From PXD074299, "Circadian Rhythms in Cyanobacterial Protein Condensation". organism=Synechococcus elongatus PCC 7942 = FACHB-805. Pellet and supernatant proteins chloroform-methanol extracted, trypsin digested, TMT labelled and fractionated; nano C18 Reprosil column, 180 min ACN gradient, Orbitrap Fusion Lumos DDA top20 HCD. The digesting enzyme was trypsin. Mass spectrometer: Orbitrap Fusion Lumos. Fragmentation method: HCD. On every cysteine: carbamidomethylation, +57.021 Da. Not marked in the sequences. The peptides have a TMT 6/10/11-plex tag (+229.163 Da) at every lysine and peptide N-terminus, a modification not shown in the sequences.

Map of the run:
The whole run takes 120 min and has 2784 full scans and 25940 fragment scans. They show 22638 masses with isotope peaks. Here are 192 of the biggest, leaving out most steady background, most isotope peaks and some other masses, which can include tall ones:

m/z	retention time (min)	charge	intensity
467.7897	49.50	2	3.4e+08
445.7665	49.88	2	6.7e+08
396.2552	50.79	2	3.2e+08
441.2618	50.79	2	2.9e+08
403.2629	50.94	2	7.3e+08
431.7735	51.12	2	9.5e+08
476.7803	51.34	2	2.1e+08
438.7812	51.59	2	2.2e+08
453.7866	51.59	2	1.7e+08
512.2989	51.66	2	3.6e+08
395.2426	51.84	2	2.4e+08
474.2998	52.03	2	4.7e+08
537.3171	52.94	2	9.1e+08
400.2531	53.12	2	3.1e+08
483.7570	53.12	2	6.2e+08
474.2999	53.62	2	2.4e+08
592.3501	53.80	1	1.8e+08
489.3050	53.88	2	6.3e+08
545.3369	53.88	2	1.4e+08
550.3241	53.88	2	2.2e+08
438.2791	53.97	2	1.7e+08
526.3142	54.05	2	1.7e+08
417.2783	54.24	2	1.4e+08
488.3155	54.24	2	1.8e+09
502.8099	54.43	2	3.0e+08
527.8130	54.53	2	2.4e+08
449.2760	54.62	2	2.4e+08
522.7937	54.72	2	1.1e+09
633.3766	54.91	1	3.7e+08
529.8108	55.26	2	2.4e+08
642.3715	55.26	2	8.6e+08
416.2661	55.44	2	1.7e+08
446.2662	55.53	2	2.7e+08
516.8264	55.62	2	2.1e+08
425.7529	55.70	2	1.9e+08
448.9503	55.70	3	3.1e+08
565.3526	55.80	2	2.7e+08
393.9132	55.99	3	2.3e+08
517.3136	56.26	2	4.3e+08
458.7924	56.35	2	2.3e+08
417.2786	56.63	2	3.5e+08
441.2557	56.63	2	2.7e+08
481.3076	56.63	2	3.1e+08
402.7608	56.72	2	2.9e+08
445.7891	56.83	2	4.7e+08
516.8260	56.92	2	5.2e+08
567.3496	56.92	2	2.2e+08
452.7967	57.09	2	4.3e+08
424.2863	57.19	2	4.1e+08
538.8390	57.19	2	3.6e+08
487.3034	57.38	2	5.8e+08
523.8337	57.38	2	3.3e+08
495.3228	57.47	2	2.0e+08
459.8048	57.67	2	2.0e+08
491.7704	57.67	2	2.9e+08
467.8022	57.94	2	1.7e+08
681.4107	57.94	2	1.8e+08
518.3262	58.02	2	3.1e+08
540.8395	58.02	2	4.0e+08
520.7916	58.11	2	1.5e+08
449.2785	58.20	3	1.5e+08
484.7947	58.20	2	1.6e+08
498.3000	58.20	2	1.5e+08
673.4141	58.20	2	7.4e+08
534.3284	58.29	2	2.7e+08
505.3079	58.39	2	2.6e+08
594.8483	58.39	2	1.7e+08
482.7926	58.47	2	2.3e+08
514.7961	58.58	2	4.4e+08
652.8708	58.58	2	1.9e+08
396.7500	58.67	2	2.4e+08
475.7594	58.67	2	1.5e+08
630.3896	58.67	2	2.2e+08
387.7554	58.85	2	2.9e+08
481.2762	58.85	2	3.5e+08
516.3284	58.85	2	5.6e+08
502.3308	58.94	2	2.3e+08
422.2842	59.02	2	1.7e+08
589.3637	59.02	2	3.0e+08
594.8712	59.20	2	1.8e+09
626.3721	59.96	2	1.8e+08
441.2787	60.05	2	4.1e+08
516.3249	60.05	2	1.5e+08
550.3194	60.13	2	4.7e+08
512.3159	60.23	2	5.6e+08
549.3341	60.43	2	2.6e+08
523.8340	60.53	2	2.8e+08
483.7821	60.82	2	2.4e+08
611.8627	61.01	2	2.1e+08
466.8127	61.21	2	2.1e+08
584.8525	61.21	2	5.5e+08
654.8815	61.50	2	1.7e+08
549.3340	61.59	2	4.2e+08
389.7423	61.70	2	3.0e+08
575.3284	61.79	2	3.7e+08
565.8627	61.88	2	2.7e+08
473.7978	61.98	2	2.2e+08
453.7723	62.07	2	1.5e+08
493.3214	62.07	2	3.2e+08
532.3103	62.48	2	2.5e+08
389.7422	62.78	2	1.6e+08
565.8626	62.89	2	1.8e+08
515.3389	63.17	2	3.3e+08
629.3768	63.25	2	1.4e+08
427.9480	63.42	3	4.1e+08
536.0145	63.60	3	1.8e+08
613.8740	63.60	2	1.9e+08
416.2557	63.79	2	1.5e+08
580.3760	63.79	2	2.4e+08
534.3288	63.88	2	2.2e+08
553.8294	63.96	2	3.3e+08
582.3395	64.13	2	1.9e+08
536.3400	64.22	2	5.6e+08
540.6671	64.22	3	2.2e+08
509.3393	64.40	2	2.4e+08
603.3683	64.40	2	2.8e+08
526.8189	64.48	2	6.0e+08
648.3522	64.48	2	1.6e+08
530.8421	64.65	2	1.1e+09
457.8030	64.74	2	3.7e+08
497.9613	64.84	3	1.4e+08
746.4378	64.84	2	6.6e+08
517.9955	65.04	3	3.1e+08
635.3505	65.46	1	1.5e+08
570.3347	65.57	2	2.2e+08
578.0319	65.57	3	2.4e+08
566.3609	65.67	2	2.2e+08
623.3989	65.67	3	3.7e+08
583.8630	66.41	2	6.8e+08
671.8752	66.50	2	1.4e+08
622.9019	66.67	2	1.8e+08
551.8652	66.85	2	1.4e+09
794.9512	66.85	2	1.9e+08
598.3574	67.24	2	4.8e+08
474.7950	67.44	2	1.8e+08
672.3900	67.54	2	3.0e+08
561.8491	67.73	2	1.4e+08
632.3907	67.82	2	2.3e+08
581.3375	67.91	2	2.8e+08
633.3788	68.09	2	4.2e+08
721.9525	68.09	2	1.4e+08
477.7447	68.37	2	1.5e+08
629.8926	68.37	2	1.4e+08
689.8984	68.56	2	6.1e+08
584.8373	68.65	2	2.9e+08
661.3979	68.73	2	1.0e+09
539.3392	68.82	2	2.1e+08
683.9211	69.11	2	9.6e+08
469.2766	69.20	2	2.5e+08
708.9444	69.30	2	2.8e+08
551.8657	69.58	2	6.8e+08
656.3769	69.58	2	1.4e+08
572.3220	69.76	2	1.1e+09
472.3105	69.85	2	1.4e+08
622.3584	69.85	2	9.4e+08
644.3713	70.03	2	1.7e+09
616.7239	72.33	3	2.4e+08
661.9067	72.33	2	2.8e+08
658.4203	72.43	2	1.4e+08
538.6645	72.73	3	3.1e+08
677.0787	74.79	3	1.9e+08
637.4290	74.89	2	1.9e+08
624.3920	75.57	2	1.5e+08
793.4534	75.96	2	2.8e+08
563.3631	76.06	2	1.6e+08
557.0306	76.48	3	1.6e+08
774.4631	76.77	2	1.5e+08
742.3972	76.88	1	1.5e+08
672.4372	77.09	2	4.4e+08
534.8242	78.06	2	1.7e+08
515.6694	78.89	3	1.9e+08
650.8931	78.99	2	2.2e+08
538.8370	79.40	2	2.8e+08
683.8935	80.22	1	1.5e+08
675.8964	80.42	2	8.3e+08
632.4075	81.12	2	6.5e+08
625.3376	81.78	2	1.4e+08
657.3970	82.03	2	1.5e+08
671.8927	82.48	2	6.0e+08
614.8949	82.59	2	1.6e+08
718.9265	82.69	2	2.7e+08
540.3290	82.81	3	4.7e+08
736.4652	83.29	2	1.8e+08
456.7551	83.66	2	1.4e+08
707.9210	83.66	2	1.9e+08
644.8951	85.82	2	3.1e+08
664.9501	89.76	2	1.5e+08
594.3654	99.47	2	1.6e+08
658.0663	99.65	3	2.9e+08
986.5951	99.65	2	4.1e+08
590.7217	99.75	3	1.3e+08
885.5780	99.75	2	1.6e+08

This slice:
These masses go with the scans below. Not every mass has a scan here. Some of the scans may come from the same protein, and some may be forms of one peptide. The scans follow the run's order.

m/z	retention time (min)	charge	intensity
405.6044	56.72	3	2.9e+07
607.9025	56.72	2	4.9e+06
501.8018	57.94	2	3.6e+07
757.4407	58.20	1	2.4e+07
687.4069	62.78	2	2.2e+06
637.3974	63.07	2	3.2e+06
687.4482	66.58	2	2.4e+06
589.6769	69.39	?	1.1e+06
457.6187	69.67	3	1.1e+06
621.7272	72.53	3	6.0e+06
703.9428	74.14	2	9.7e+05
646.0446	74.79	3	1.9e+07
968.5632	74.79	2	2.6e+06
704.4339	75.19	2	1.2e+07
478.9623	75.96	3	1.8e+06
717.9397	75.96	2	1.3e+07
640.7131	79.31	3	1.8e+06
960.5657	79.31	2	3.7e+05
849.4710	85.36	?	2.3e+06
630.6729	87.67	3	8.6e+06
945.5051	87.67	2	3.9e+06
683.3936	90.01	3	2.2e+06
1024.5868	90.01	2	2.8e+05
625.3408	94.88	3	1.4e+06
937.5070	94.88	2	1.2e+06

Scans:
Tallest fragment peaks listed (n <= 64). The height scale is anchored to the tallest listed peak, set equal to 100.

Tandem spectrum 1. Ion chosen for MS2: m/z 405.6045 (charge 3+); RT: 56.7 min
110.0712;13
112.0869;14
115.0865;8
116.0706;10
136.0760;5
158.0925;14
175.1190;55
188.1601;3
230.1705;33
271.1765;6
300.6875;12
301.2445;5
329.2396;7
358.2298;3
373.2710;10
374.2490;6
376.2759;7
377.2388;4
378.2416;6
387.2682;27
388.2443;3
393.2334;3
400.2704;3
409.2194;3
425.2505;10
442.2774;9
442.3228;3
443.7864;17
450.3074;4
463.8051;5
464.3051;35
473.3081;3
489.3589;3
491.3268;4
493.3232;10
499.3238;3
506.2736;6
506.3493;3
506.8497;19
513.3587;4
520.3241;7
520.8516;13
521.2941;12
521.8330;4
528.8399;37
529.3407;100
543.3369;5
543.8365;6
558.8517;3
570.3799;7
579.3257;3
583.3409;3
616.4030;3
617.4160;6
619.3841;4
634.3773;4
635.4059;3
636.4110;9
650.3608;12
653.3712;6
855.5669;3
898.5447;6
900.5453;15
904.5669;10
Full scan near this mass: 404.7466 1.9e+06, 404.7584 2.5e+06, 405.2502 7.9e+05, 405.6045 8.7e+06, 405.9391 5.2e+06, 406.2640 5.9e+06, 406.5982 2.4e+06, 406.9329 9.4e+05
Candidate sequences:
1) VSKPGLR (0.99)
Fragment ions: 112.09 = Imm-R-NH3 | 158.09 = y1-NH3 | 175.12 = y1 | 230.17 = cleaved tag | 271.18 = y2-NH3 | 301.24 = a1 | 329.24 = b1 | 387.27 = b3^2 | 400.27 = y5^2 | 425.25 = y4-NH3 | 442.28 = y4 | 443.79 = y6^2 | 464.31 = b5^2 | 520.85 = b6^2

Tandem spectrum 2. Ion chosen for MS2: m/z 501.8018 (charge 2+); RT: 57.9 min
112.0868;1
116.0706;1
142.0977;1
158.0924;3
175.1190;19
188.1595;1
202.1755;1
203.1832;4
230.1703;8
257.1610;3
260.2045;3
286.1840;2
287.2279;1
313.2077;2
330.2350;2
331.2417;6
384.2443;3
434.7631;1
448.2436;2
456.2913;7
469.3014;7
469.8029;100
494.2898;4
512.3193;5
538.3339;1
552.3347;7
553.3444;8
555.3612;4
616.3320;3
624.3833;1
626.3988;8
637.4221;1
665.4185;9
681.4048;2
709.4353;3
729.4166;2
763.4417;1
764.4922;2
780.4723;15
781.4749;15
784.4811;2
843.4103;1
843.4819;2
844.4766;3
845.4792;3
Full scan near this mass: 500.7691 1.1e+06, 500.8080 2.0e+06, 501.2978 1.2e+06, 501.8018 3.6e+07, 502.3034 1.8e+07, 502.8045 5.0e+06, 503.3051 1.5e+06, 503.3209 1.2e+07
Candidate sequences:
1) M[+15.9949]APALVR (0.99)
Fragment ions: 112.09 = Imm-R-NH3 | 158.09 = y1-NH3 | 175.12 = y1 | 230.17 = cleaved tag | 257.16 = y2-NH3 | 384.24 = b2-CH4SO | 448.24 = b2 | 469.80 = parent-CH4SO^2 | 538.33 = y5-NH3 | 552.33 = b4-CH4SO | 555.36 = y5 | 616.33 = b4 | 626.40 = y6 | 665.42 = b5-CH4SO | 729.42 = b5 | 764.49 = b6-CH4SO

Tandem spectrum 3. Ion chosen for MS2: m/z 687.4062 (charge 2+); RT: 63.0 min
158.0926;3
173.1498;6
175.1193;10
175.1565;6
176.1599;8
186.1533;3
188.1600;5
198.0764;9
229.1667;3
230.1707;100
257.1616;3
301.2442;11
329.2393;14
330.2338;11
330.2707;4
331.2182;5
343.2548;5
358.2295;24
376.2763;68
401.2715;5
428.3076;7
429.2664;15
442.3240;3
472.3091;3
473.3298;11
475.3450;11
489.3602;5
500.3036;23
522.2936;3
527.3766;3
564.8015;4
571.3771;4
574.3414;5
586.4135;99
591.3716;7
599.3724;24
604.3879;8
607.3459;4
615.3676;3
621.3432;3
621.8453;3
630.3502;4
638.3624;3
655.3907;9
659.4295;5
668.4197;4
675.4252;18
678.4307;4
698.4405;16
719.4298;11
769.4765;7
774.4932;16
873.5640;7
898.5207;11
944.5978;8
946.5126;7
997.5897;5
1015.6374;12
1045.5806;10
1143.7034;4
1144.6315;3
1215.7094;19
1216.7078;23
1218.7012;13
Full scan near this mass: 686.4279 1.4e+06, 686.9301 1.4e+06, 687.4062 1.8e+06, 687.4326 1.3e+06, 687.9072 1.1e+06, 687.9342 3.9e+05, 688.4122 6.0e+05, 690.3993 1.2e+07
Candidate sequences:
1) VVYQPVGQVR (0.85)
Fragment ions: 158.09 = y1-NH3 | 175.12 = y1 | 230.17 = cleaved tag | 257.16 = y2-NH3 | 301.24 = a1 | 329.24 = b1 | 428.31 = b2 | 591.37 = b3 | 638.36 = y6-NH3 | 655.39 = y6 | 719.43 = b4 | 898.52 = b6-NH3 | 946.51 = y8 | 1045.58 = y9
Probable second peptide in the scan: QAAVVAEVK (2+), giving 376.28 = y1 | 429.27 = b2 | 475.35 = y2 | 500.30 = b3 | 599.37 = b4 | 604.39 = y3 | 675.43 = y4 | 698.44 = b5 | 769.48 = b6 | 774.49 = y5 | 873.56 = y6 | 944.60 = y7 | 997.59 = b8 | 1015.64 = y8

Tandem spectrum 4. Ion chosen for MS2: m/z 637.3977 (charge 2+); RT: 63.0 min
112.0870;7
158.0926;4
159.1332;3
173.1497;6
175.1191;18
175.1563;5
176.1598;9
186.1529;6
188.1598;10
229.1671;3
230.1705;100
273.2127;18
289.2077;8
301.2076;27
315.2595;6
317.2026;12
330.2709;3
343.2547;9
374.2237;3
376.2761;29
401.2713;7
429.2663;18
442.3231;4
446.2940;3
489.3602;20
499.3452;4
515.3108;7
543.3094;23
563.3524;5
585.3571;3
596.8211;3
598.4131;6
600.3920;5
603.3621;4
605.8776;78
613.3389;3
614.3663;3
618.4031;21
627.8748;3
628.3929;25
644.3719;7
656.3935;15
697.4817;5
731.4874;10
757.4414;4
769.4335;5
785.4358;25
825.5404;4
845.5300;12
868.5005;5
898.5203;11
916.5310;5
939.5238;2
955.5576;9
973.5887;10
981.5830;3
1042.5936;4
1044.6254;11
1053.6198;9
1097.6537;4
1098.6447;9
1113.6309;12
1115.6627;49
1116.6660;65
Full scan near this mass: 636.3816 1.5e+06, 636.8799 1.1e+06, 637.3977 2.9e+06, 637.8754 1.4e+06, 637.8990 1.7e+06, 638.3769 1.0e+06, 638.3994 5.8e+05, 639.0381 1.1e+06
Candidate sequences:
1) AQNIELK (0.99)
Fragment ions: 230.17 = cleaved tag | 273.21 = a1 | 301.21 = b1 | 376.28 = y1 | 401.27 = a2 | 429.27 = b2 | 489.36 = y2 | 515.31 = a3 | 543.31 = b3 | 600.39 = y3-H2O | 618.40 = y3 | 628.39 = parent-H2O^2 | 656.39 = b4 | 731.49 = y4 | 757.44 = a5 | 785.44 = b5 | 845.53 = y5 | 898.52 = b6 | 973.59 = y6

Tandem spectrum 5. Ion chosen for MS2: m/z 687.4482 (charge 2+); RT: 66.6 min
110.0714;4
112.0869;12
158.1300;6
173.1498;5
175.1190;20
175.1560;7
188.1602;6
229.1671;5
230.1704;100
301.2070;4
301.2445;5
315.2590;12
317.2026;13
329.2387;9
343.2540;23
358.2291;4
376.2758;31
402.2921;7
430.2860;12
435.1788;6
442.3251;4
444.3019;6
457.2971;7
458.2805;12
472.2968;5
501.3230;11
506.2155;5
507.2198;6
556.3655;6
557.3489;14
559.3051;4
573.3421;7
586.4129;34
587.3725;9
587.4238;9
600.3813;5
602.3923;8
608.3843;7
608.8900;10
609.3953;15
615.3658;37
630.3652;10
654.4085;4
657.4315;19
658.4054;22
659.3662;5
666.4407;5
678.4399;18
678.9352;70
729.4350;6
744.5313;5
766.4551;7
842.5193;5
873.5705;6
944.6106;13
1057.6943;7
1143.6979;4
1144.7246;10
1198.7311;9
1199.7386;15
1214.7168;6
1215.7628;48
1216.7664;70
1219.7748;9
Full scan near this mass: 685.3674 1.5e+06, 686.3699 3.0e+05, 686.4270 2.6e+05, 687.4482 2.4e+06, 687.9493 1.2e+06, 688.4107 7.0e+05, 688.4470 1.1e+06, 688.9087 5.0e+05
Candidate sequences:
1) SIAEVLKR (0.99)
Fragment ions: 112.09 = Imm-R-NH3 | 175.12 = y1 | 230.17 = cleaved tag | 317.20 = b1 | 402.29 = a2 | 430.29 = b2 | 501.32 = b3 | 630.37 = b4 | 678.44 = parent-H2O^2 | 678.94 = parent-NH3^2 | 729.44 = b5 | 744.53 = y4 | 842.52 = b6 | 873.57 = y5 | 944.61 = y6 | 1057.69 = y7

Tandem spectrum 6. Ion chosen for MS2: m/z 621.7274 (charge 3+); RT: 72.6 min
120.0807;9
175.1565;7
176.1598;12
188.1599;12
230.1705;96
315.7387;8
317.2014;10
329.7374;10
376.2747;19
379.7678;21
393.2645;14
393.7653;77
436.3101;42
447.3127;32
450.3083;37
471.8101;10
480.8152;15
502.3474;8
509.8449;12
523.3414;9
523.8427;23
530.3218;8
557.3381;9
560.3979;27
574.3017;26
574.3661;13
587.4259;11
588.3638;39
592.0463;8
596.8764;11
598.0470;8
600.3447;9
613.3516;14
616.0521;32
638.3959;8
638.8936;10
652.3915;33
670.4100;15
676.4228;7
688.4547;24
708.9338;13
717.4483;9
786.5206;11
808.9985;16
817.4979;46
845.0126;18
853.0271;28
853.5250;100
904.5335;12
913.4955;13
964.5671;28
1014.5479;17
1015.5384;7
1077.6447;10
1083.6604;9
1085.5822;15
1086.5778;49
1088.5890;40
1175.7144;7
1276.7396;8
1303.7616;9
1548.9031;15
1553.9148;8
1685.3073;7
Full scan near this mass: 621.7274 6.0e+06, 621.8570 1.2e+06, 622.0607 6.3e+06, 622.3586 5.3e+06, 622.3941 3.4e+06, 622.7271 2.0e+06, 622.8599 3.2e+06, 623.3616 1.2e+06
Candidate sequences:
1) KAQIFEQLKA (0.99)
Fragment ions: 120.08 = Imm-F | 230.17 = cleaved tag | 329.74 = b2^2 | 393.77 = b3^2 | 447.31 = y2 | 450.31 = b4^2 | 523.84 = b5^2 | 530.32 = y7-H2O^2 | 560.40 = y3 | 587.43 = b1 | 588.36 = b6^2 | 616.05 = parent-NH3^3 | 652.39 = b7^2 | 688.45 = y4 | 708.93 = b8^2 | 786.52 = b3 | 817.50 = y5 | 964.57 = y6 | 1077.64 = y7 | 1175.71 = b6 | 1276.74 = y9 | 1303.76 = b7

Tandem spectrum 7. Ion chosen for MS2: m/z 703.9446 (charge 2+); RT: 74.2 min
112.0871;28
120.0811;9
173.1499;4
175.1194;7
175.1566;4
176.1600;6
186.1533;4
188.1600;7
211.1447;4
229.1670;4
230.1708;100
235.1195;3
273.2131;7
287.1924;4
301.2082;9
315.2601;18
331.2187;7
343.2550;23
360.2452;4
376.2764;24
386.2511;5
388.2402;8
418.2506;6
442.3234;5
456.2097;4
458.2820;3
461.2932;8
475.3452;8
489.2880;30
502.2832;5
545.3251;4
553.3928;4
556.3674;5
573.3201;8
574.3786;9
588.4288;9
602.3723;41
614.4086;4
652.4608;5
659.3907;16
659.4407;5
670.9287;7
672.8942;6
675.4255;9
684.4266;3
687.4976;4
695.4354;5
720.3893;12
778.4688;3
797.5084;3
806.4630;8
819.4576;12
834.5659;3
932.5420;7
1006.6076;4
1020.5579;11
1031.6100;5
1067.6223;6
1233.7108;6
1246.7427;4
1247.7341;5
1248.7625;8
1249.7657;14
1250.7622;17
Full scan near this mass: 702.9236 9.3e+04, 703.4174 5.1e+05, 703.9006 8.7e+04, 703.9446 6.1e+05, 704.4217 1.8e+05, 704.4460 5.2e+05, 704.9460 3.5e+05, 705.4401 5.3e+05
Candidate sequences:
1) GTNAFVLVK (0.99)
Fragment ions: 120.08 = Imm-F | 230.17 = cleaved tag | 287.19 = b1 | 360.25 = a2 | 376.28 = y1 | 388.24 = b2 | 475.35 = y2 | 502.28 = b3 | 545.33 = a4 | 573.32 = b4 | 588.43 = y3 | 687.50 = y4 | 695.44 = parent-NH3^2 | 720.39 = b5 | 819.46 = b6 | 834.57 = y5 | 932.54 = b7 | 1031.61 = b8

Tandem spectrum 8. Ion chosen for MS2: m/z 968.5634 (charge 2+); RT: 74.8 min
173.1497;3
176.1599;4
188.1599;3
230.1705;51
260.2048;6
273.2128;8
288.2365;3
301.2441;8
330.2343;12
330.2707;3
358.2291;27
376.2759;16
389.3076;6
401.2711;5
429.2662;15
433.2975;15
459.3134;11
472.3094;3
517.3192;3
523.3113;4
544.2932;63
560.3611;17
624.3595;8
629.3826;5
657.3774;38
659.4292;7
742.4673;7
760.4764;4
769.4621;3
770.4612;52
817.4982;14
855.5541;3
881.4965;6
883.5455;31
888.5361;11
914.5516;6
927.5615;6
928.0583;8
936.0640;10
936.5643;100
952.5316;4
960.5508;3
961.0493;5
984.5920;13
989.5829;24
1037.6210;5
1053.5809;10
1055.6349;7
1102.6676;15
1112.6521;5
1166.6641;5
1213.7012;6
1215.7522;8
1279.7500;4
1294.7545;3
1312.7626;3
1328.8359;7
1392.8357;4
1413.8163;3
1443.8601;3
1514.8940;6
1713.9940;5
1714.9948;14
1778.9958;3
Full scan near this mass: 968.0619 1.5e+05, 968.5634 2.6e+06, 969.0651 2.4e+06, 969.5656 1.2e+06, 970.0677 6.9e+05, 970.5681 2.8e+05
Candidate sequences:
1) QADLLITAGTVTM[+15.9949]K (0.99)
Fragment ions: 230.17 = cleaved tag | 330.23 = a1 | 358.23 = b1 | 376.28 = y1 | 401.27 = a2 | 429.27 = b2 | 459.31 = y2-CH4SO | 523.31 = y2 | 544.29 = b3 | 560.36 = y3-CH4SO | 624.36 = y3 | 629.38 = a4 | 657.38 = b4 | 659.43 = y4-CH4SO | 742.47 = a5 | 760.48 = y5-CH4SO | 770.46 = b5 | 817.50 = y6-CH4SO | 855.55 = a6 | 881.50 = y6 | 883.55 = b6 | 888.54 = y7-CH4SO | 936.56 = parent-CH4SO^2 | 952.53 = y7 | 984.59 = b7 | 989.58 = y8-CH4SO | 1037.62 = b8-H2O | 1053.58 = y8 | 1055.63 = b8 | 1102.67 = y9-CH4SO | 1112.65 = b9 | 1166.66 = y9 | 1213.70 = b10 | 1215.75 = y10-CH4SO | 1279.75 = y10 | 1294.75 = b11-H2O | 1312.76 = b11 | 1328.84 = y11-CH4SO | 1392.84 = y11 | 1413.82 = b12 | 1443.86 = y12-CH4SO | 1514.89 = y13-CH4SO

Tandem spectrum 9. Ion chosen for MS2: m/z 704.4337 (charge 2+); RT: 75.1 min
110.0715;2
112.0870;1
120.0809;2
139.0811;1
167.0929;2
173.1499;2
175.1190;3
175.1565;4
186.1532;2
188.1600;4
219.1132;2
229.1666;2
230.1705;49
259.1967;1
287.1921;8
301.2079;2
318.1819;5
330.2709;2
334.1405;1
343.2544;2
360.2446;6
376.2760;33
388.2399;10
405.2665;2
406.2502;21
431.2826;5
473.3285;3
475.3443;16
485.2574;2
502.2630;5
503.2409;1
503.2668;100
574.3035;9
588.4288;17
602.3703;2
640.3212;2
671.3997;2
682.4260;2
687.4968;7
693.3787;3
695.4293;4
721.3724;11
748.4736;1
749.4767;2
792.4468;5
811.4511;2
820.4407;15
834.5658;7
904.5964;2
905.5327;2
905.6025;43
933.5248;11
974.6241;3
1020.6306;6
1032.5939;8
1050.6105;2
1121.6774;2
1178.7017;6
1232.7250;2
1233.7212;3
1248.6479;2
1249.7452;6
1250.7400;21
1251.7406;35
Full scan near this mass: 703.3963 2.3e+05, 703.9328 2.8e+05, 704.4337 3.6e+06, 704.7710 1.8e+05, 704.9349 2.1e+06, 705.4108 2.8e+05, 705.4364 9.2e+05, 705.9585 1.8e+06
Relative to scan 7, the neutral mass is about 0.98 Da heavier. The peaks in common include scan 7's b1, b2, y1, y2, y3, y4 and y5. Shifted by that mass: scan 7's b3 to 503.27, b4 to 574.30, b5 to 721.37, b6 to 820.44, b7 to 933.52.
Candidate sequences:
1) GTN[+0.9840]AFVLVK (0.99)
Fragment ions: 120.08 = Imm-F | 219.11 = AF internal | 230.17 = cleaved tag | 259.20 = a1 | 287.19 = b1 | 318.18 = AFV internal | 334.14 = N[+0.9840]AF internal | 360.24 = a2 | 376.28 = y1 | 388.24 = b2 | 475.34 = y2 | 485.26 = b3-H2O | 503.27 = b3 | 574.30 = b4 | 588.43 = y3 | 687.50 = y4 | 693.38 = a5 | 695.43 = parent-H2O^2 | 721.37 = b5 | 792.45 = a6 | 820.44 = b6 | 834.57 = y5 | 905.53 = a7 | 905.60 = y6 | 933.52 = b7 | 1020.63 = y7 | 1032.59 = b8 | 1121.68 = y8

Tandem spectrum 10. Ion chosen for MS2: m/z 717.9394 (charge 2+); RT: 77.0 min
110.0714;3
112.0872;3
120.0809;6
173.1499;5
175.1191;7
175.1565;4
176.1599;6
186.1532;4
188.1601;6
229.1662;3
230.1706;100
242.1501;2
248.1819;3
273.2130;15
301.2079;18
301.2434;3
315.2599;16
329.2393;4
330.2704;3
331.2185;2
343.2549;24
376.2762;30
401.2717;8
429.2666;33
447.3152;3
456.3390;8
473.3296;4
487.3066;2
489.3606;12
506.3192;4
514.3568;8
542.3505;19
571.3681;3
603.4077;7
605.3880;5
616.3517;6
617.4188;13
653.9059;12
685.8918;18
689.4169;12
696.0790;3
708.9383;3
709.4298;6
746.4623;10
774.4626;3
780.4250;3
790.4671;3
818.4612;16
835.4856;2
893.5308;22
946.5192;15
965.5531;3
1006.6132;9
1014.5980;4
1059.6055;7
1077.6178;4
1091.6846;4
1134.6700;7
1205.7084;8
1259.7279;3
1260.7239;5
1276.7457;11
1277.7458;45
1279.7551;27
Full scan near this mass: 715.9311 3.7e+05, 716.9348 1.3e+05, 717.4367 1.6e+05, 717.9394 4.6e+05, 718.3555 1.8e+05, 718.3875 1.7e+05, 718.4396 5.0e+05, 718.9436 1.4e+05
Candidate sequences:
1) AQIFEQLK (0.99)
Fragment ions: 120.08 = Imm-F | 230.17 = cleaved tag | 242.15 = QI internal | 273.21 = a1 | 301.21 = b1 | 376.28 = y1 | 401.27 = a2 | 429.27 = b2 | 489.36 = y2 | 514.36 = a3 | 542.35 = b3 | 617.42 = y3 | 689.42 = b4 | 708.94 = parent-H2O^2 | 709.43 = parent-NH3^2 | 746.46 = y4 | 790.47 = a5 | 818.46 = b5 | 893.53 = y5 | 946.52 = b6 | 1006.61 = y6 | 1059.61 = b7 | 1134.67 = y7

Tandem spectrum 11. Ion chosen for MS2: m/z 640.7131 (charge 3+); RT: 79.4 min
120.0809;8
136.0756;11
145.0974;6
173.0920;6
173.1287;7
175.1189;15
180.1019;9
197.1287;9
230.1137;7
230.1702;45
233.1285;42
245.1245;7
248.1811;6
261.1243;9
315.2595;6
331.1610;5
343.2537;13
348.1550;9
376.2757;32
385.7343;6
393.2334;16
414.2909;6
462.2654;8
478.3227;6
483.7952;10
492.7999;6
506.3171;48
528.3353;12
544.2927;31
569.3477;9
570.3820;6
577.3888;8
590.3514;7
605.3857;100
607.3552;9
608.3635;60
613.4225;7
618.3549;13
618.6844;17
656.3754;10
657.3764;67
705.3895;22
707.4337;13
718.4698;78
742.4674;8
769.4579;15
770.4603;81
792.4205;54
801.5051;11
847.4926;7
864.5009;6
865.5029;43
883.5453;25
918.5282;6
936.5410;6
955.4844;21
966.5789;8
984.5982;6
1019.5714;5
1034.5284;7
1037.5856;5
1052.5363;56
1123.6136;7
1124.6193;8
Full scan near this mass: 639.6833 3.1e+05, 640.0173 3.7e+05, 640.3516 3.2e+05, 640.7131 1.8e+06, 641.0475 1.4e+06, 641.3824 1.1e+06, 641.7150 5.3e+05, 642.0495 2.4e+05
Relative to scan 8, the neutral mass is about 15.99 Da lighter. Recurring here: scan 8's b3, b4, b5, b6, b7 and y1. Shifted by that mass: scan 8's y3 to 608.36, y6 to 865.50, y7 to 936.54, y8 to 1037.59.
Candidate sequences:
1) QADLLITAGTVTMK (0.99)
Fragment ions: 230.11 = TAG internal | 230.17 = cleaved tag | 331.16 = TAGT internal | 376.28 = y1 | 544.29 = b3 | 590.35 = y3-H2O | 608.36 = y3 | 657.38 = b4 | 707.43 = y4 | 742.47 = a5 | 770.46 = b5 | 847.49 = y6-H2O | 865.50 = y6 | 883.55 = b6 | 918.53 = y7-H2O | 936.54 = y7 | 966.58 = b7-H2O | 984.60 = b7 | 1019.57 = y8-H2O | 1037.59 = y8

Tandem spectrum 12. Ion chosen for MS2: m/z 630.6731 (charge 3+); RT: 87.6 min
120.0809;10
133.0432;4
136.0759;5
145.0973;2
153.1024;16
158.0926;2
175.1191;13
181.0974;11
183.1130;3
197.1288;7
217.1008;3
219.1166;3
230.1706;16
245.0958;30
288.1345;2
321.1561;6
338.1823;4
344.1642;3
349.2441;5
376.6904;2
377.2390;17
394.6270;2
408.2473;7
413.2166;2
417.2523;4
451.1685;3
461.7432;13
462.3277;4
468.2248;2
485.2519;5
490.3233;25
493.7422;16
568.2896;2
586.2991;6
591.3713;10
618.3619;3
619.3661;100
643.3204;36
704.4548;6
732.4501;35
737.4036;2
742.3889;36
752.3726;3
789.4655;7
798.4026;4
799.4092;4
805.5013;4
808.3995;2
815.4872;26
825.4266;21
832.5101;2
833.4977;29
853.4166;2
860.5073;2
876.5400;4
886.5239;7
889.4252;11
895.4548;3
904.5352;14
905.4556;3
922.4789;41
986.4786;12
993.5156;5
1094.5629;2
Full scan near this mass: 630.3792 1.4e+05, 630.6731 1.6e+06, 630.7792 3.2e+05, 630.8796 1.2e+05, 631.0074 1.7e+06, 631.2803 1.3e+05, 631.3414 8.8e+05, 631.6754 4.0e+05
Candidate sequences:
1) FLEITAPM[+15.9949]VGTFYR (0.99)
Fragment ions: 120.08 = Imm-F | 136.08 = Imm-Y | 158.09 = y1-NH3 | 175.12 = y1 | 217.10 = PM[+15.9949]-CO internal | 230.17 = cleaved tag | 245.10 = PM[+15.9949] internal | 321.16 = y2-NH3 | 338.18 = y2 | 344.16 = PM[+15.9949]V internal | 349.24 = a1 | 377.24 = b1 | 461.74 = y8-CH4SO^2 | 462.33 = a2 | 468.22 = y3-NH3 | 485.25 = y3 | 490.32 = b2 | 493.74 = y8^2 | 568.29 = y4-H2O | 586.30 = y4 | 591.37 = a3 | 619.37 = b3 | 643.32 = y5 | 704.45 = a4 | 732.45 = b4 | 742.39 = y6 | 805.50 = a5 | 815.49 = b5-H2O | 825.43 = y7-CH4SO | 833.50 = b5 | 876.54 = a6 | 886.52 = b6-H2O | 889.43 = y7 | 904.54 = b6 | 922.48 = y8-CH4SO | 986.48 = y8 | 993.52 = y9-CH4SO | 1094.56 = y10-CH4SO

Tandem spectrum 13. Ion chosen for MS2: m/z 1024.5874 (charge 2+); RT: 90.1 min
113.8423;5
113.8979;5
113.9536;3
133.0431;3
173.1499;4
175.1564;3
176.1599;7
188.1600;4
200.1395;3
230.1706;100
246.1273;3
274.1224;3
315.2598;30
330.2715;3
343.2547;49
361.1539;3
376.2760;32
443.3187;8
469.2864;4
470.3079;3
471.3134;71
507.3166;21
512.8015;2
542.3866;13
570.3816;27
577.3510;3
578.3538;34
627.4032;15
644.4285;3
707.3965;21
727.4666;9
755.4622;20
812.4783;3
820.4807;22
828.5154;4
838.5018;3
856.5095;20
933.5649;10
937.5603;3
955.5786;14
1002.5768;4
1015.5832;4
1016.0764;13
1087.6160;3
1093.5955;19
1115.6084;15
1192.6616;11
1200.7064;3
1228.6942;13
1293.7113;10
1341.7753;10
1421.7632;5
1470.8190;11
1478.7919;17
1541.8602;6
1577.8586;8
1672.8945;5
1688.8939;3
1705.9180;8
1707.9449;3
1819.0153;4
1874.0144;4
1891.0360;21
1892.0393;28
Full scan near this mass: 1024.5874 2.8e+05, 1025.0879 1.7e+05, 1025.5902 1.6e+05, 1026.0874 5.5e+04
Candidate sequences:
1) IQVGQTVCILEAMK (0.99)
Fragment ions: 133.04 = Imm-C(cam) | 230.17 = cleaved tag | 246.13 = CI-CO internal | 274.12 = CI internal | 315.26 = a1 | 343.25 = b1 | 361.15 = TVC internal | 376.28 = y1 | 443.32 = a2 | 471.31 = b2 | 507.32 = y2 | 542.39 = a3 | 570.38 = b3 | 578.35 = y3 | 627.40 = b4 | 707.40 = y4 | 727.47 = a5 | 755.46 = b5 | 820.48 = y5 | 828.52 = a6 | 838.50 = b6-H2O | 856.51 = b6 | 933.56 = y6 | 937.56 = b7-H2O | 955.58 = b7 | 1015.58 = parent-H2O^2 | 1016.08 = parent-NH3^2 | 1087.62 = a8 | 1093.60 = y7 | 1115.61 = b8 | 1192.66 = y8 | 1200.71 = a9 | 1228.69 = b9 | 1293.71 = y9 | 1341.78 = b10 | 1421.76 = y10 | 1470.82 = b11 | 1478.79 = y11 | 1541.86 = b12 | 1577.86 = y12 | 1672.89 = b13 | 1688.89 = y13-NH3 | 1705.92 = y13

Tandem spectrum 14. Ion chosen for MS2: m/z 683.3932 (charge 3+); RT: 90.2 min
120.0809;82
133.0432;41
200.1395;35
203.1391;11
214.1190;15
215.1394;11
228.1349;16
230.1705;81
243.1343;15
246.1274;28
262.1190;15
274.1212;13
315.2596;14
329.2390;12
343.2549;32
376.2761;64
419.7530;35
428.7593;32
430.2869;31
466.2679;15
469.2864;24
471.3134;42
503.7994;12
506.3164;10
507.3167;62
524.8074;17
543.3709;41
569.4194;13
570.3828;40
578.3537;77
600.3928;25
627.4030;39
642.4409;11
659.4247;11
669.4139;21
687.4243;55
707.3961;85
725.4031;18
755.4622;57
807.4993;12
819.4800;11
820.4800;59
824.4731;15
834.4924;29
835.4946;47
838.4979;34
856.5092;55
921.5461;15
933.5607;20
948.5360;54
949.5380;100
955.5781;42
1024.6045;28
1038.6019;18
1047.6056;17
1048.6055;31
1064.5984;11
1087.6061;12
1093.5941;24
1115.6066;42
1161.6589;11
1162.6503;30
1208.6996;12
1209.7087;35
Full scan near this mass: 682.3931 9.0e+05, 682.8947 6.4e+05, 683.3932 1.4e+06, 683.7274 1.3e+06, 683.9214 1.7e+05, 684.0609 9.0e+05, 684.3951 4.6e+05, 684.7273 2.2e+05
The same neutral mass as scan 13, in a different charge state and at about the same time. Recurring here: scan 13's b8, y1, y2, y3, y4, y5, y6 and y7.
Candidate sequences:
1) IQVGQTVCILEAMK (0.99)
Fragment ions: 133.04 = Imm-C(cam) | 230.17 = cleaved tag | 315.26 = a1 | 343.25 = b1 | 376.28 = y1 | 471.31 = b2 | 507.32 = y2 | 570.38 = b3 | 578.35 = y3 | 627.40 = b4 | 707.40 = y4 | 755.46 = b5 | 820.48 = y5 | 838.50 = b6-H2O | 856.51 = b6 | 933.56 = y6 | 955.58 = b7 | 1087.61 = a8 | 1093.59 = y7 | 1115.61 = b8
Probable second peptide in the scan: VTLVGYEK (2+), giving 430.29 = b2 | 543.37 = b3 | 642.44 = b4 | 725.40 = y4 | 824.47 = y5 | 1038.60 = y7

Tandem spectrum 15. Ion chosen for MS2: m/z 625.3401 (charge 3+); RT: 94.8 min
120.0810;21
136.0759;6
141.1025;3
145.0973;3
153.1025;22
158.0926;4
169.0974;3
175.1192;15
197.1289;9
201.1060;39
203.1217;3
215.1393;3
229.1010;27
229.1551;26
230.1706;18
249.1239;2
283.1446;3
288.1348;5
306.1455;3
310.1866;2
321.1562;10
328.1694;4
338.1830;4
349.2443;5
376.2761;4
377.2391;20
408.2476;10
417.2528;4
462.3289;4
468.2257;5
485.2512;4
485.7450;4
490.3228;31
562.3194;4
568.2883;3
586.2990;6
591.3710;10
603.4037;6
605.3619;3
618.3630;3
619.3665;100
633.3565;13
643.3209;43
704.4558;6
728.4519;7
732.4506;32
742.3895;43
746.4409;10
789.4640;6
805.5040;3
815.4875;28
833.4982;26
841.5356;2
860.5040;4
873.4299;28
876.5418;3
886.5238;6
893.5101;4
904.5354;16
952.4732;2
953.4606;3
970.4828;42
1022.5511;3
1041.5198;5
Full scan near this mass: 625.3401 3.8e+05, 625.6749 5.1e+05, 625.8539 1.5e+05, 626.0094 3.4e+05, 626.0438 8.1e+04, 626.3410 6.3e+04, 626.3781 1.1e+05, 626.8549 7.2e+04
Against scan 12, this peptide measures about 16.00 Da lighter. Shared peaks include that scan's b5, b6, y1, y2, y3, y4, y5 and y6. Shifted by that mass, divided by the ion's charge: that scan's y7 to 873.43, y8 to 970.48, y8^2 to 485.75.
Candidate sequences:
1) FLEITAPMVGTFYR (0.99)
Fragment ions: 120.08 = Imm-F | 136.08 = Imm-Y | 141.10 = AP-CO internal | 158.09 = y1-NH3 | 169.10 = AP internal | 175.12 = y1 | 197.13 = IT-H2O internal | 201.11 = PM-CO internal | 215.14 = IT internal | 229.10 = PM internal | 230.17 = cleaved tag | 249.12 = TF internal | 288.13 = MVG internal | 306.15 = GTF internal | 321.16 = y2-NH3 | 328.17 = PMV internal | 338.18 = y2 | 349.24 = a1 | 377.24 = b1 | 462.33 = a2 | 468.23 = y3-NH3 | 485.25 = y3 | 485.75 = y8^2 | 490.32 = b2 | 568.29 = y4-H2O | 586.30 = y4 | 591.37 = a3 | 619.37 = b3 | 643.32 = y5 | 704.46 = a4 | 732.45 = b4 | 742.39 = y6 | 805.50 = a5 | 815.49 = b5-H2O | 833.50 = b5 | 873.43 = y7 | 876.54 = a6 | 886.52 = b6-H2O | 904.54 = b6 | 952.47 = y8-H2O | 953.46 = y8-NH3 | 970.48 = y8 | 1041.52 = y9

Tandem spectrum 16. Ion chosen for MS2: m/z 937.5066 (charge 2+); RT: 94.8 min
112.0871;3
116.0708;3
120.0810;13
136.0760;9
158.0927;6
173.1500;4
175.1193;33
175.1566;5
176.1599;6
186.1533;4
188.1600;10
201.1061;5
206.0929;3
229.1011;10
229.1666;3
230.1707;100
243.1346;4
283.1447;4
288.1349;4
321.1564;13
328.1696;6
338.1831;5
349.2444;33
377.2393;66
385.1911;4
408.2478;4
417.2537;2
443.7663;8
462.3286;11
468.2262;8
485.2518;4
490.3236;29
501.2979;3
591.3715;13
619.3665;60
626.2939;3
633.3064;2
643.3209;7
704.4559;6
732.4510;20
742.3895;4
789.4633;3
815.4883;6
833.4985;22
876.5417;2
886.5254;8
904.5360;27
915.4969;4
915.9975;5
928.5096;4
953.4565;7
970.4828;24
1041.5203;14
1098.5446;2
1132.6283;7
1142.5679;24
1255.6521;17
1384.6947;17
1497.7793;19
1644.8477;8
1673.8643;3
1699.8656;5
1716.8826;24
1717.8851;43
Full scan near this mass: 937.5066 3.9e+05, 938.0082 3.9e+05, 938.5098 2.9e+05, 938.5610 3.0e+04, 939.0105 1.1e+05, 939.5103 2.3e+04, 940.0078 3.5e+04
Same neutral mass as scan 15, in a different charge state and at about the same time. Recurring here: scan 15's b6, y1, y2, y3, y5, y6, y8 and y9.
Candidate sequences:
1) FLEITAPMVGTFYR (0.99)
Fragment ions: 112.09 = Imm-R-NH3 | 120.08 = Imm-F | 136.08 = Imm-Y | 158.09 = y1-NH3 | 175.12 = y1 | 201.11 = PM-CO internal | 229.10 = PM internal | 230.17 = cleaved tag | 243.13 = LE internal | 288.13 = MVG internal | 321.16 = y2-NH3 | 328.17 = PMV internal | 338.18 = y2 | 349.24 = a1 | 377.24 = b1 | 385.19 = PMVG internal | 462.33 = a2 | 468.23 = y3-NH3 | 485.25 = y3 | 490.32 = b2 | 591.37 = a3 | 619.37 = b3 | 626.29 = y5-NH3 | 633.31 = PMVGTF internal | 643.32 = y5 | 704.46 = a4 | 732.45 = b4 | 742.39 = y6 | 815.49 = b5-H2O | 833.50 = b5 | 876.54 = a6 | 886.53 = b6-H2O | 904.54 = b6 | 928.51 = parent-H2O^2 | 953.46 = y8-NH3 | 970.48 = y8 | 1041.52 = y9 | 1132.63 = b8 | 1142.57 = y10 | 1255.65 = y11 | 1384.69 = y12 | 1497.78 = y13

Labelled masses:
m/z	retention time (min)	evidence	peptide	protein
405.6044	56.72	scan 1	VSKPGLR	rpsH
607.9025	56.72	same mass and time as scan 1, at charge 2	VSKPGLR	rpsH
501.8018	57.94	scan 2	M[+15.9949]APALVR	ndhK
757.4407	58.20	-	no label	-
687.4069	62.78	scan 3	VVYQPVGQVR	Cyclic nucleotide-binding domain (cNMP-BD) protein (Q31LY4)
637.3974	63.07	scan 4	AQNIELK	Cyclic nucleotide-binding domain (cNMP-BD) protein (Q31LY4)
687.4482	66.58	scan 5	SIAEVLKR	rpsH
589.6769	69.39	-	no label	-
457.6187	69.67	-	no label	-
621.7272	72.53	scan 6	KAQIFEQLKA	rpsP
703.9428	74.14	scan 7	GTNAFVLVK	rplJ
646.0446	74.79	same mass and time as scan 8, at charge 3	QADLLITAGTVTM[+15.9949]K	ndhK
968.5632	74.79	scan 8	QADLLITAGTVTM[+15.9949]K	ndhK
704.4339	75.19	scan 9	GTN[+0.9840]AFVLVK	rplJ
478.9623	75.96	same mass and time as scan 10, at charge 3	AQIFEQLK	rpsP
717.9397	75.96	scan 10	AQIFEQLK	rpsP
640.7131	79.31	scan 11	QADLLITAGTVTMK	ndhK
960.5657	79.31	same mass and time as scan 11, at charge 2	QADLLITAGTVTMK	ndhK
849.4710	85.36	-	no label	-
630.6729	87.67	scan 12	FLEITAPM[+15.9949]VGTFYR	accB
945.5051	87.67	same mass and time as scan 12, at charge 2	FLEITAPM[+15.9949]VGTFYR	accB
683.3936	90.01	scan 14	IQVGQTVCILEAMK	accB
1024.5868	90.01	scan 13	IQVGQTVCILEAMK	accB
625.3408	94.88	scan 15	FLEITAPMVGTFYR	accB
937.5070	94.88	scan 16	FLEITAPMVGTFYR	accB

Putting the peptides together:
- Scans 1 and 5: 2 peptides of Small ribosomal subunit protein uS8 (rpsH, Q31L20). These scans cover residues 35-42 and 81-87 of its 133 residues.
- Scans 2, 8 and 11: 2 peptides of NAD(P)H-quinone oxidoreductase subunit K (ndhK, Q31P08). These scans cover residues 80-100 of its 235 residues.
- Scans 3 and 4: 2 peptides of Cyclic nucleotide-binding domain (cNMP-BD) protein (Synpcc7942_1905, Q31LY4). These scans cover residues 64-73 and 634-640 of its 1000 residues.
- Scans 6 and 10: 2 peptides of Small ribosomal subunit protein bS16 (rpsP, Q31MB7). These scans cover residues 73-82 of its 82 residues.
- Scans 12, 13, 14, 15 and 16: 2 peptides of Biotin carboxyl carrier protein of acetyl-CoA carboxylase (accB, Q54761). These scans cover residues 80-93 and 109-122 of its 158 residues.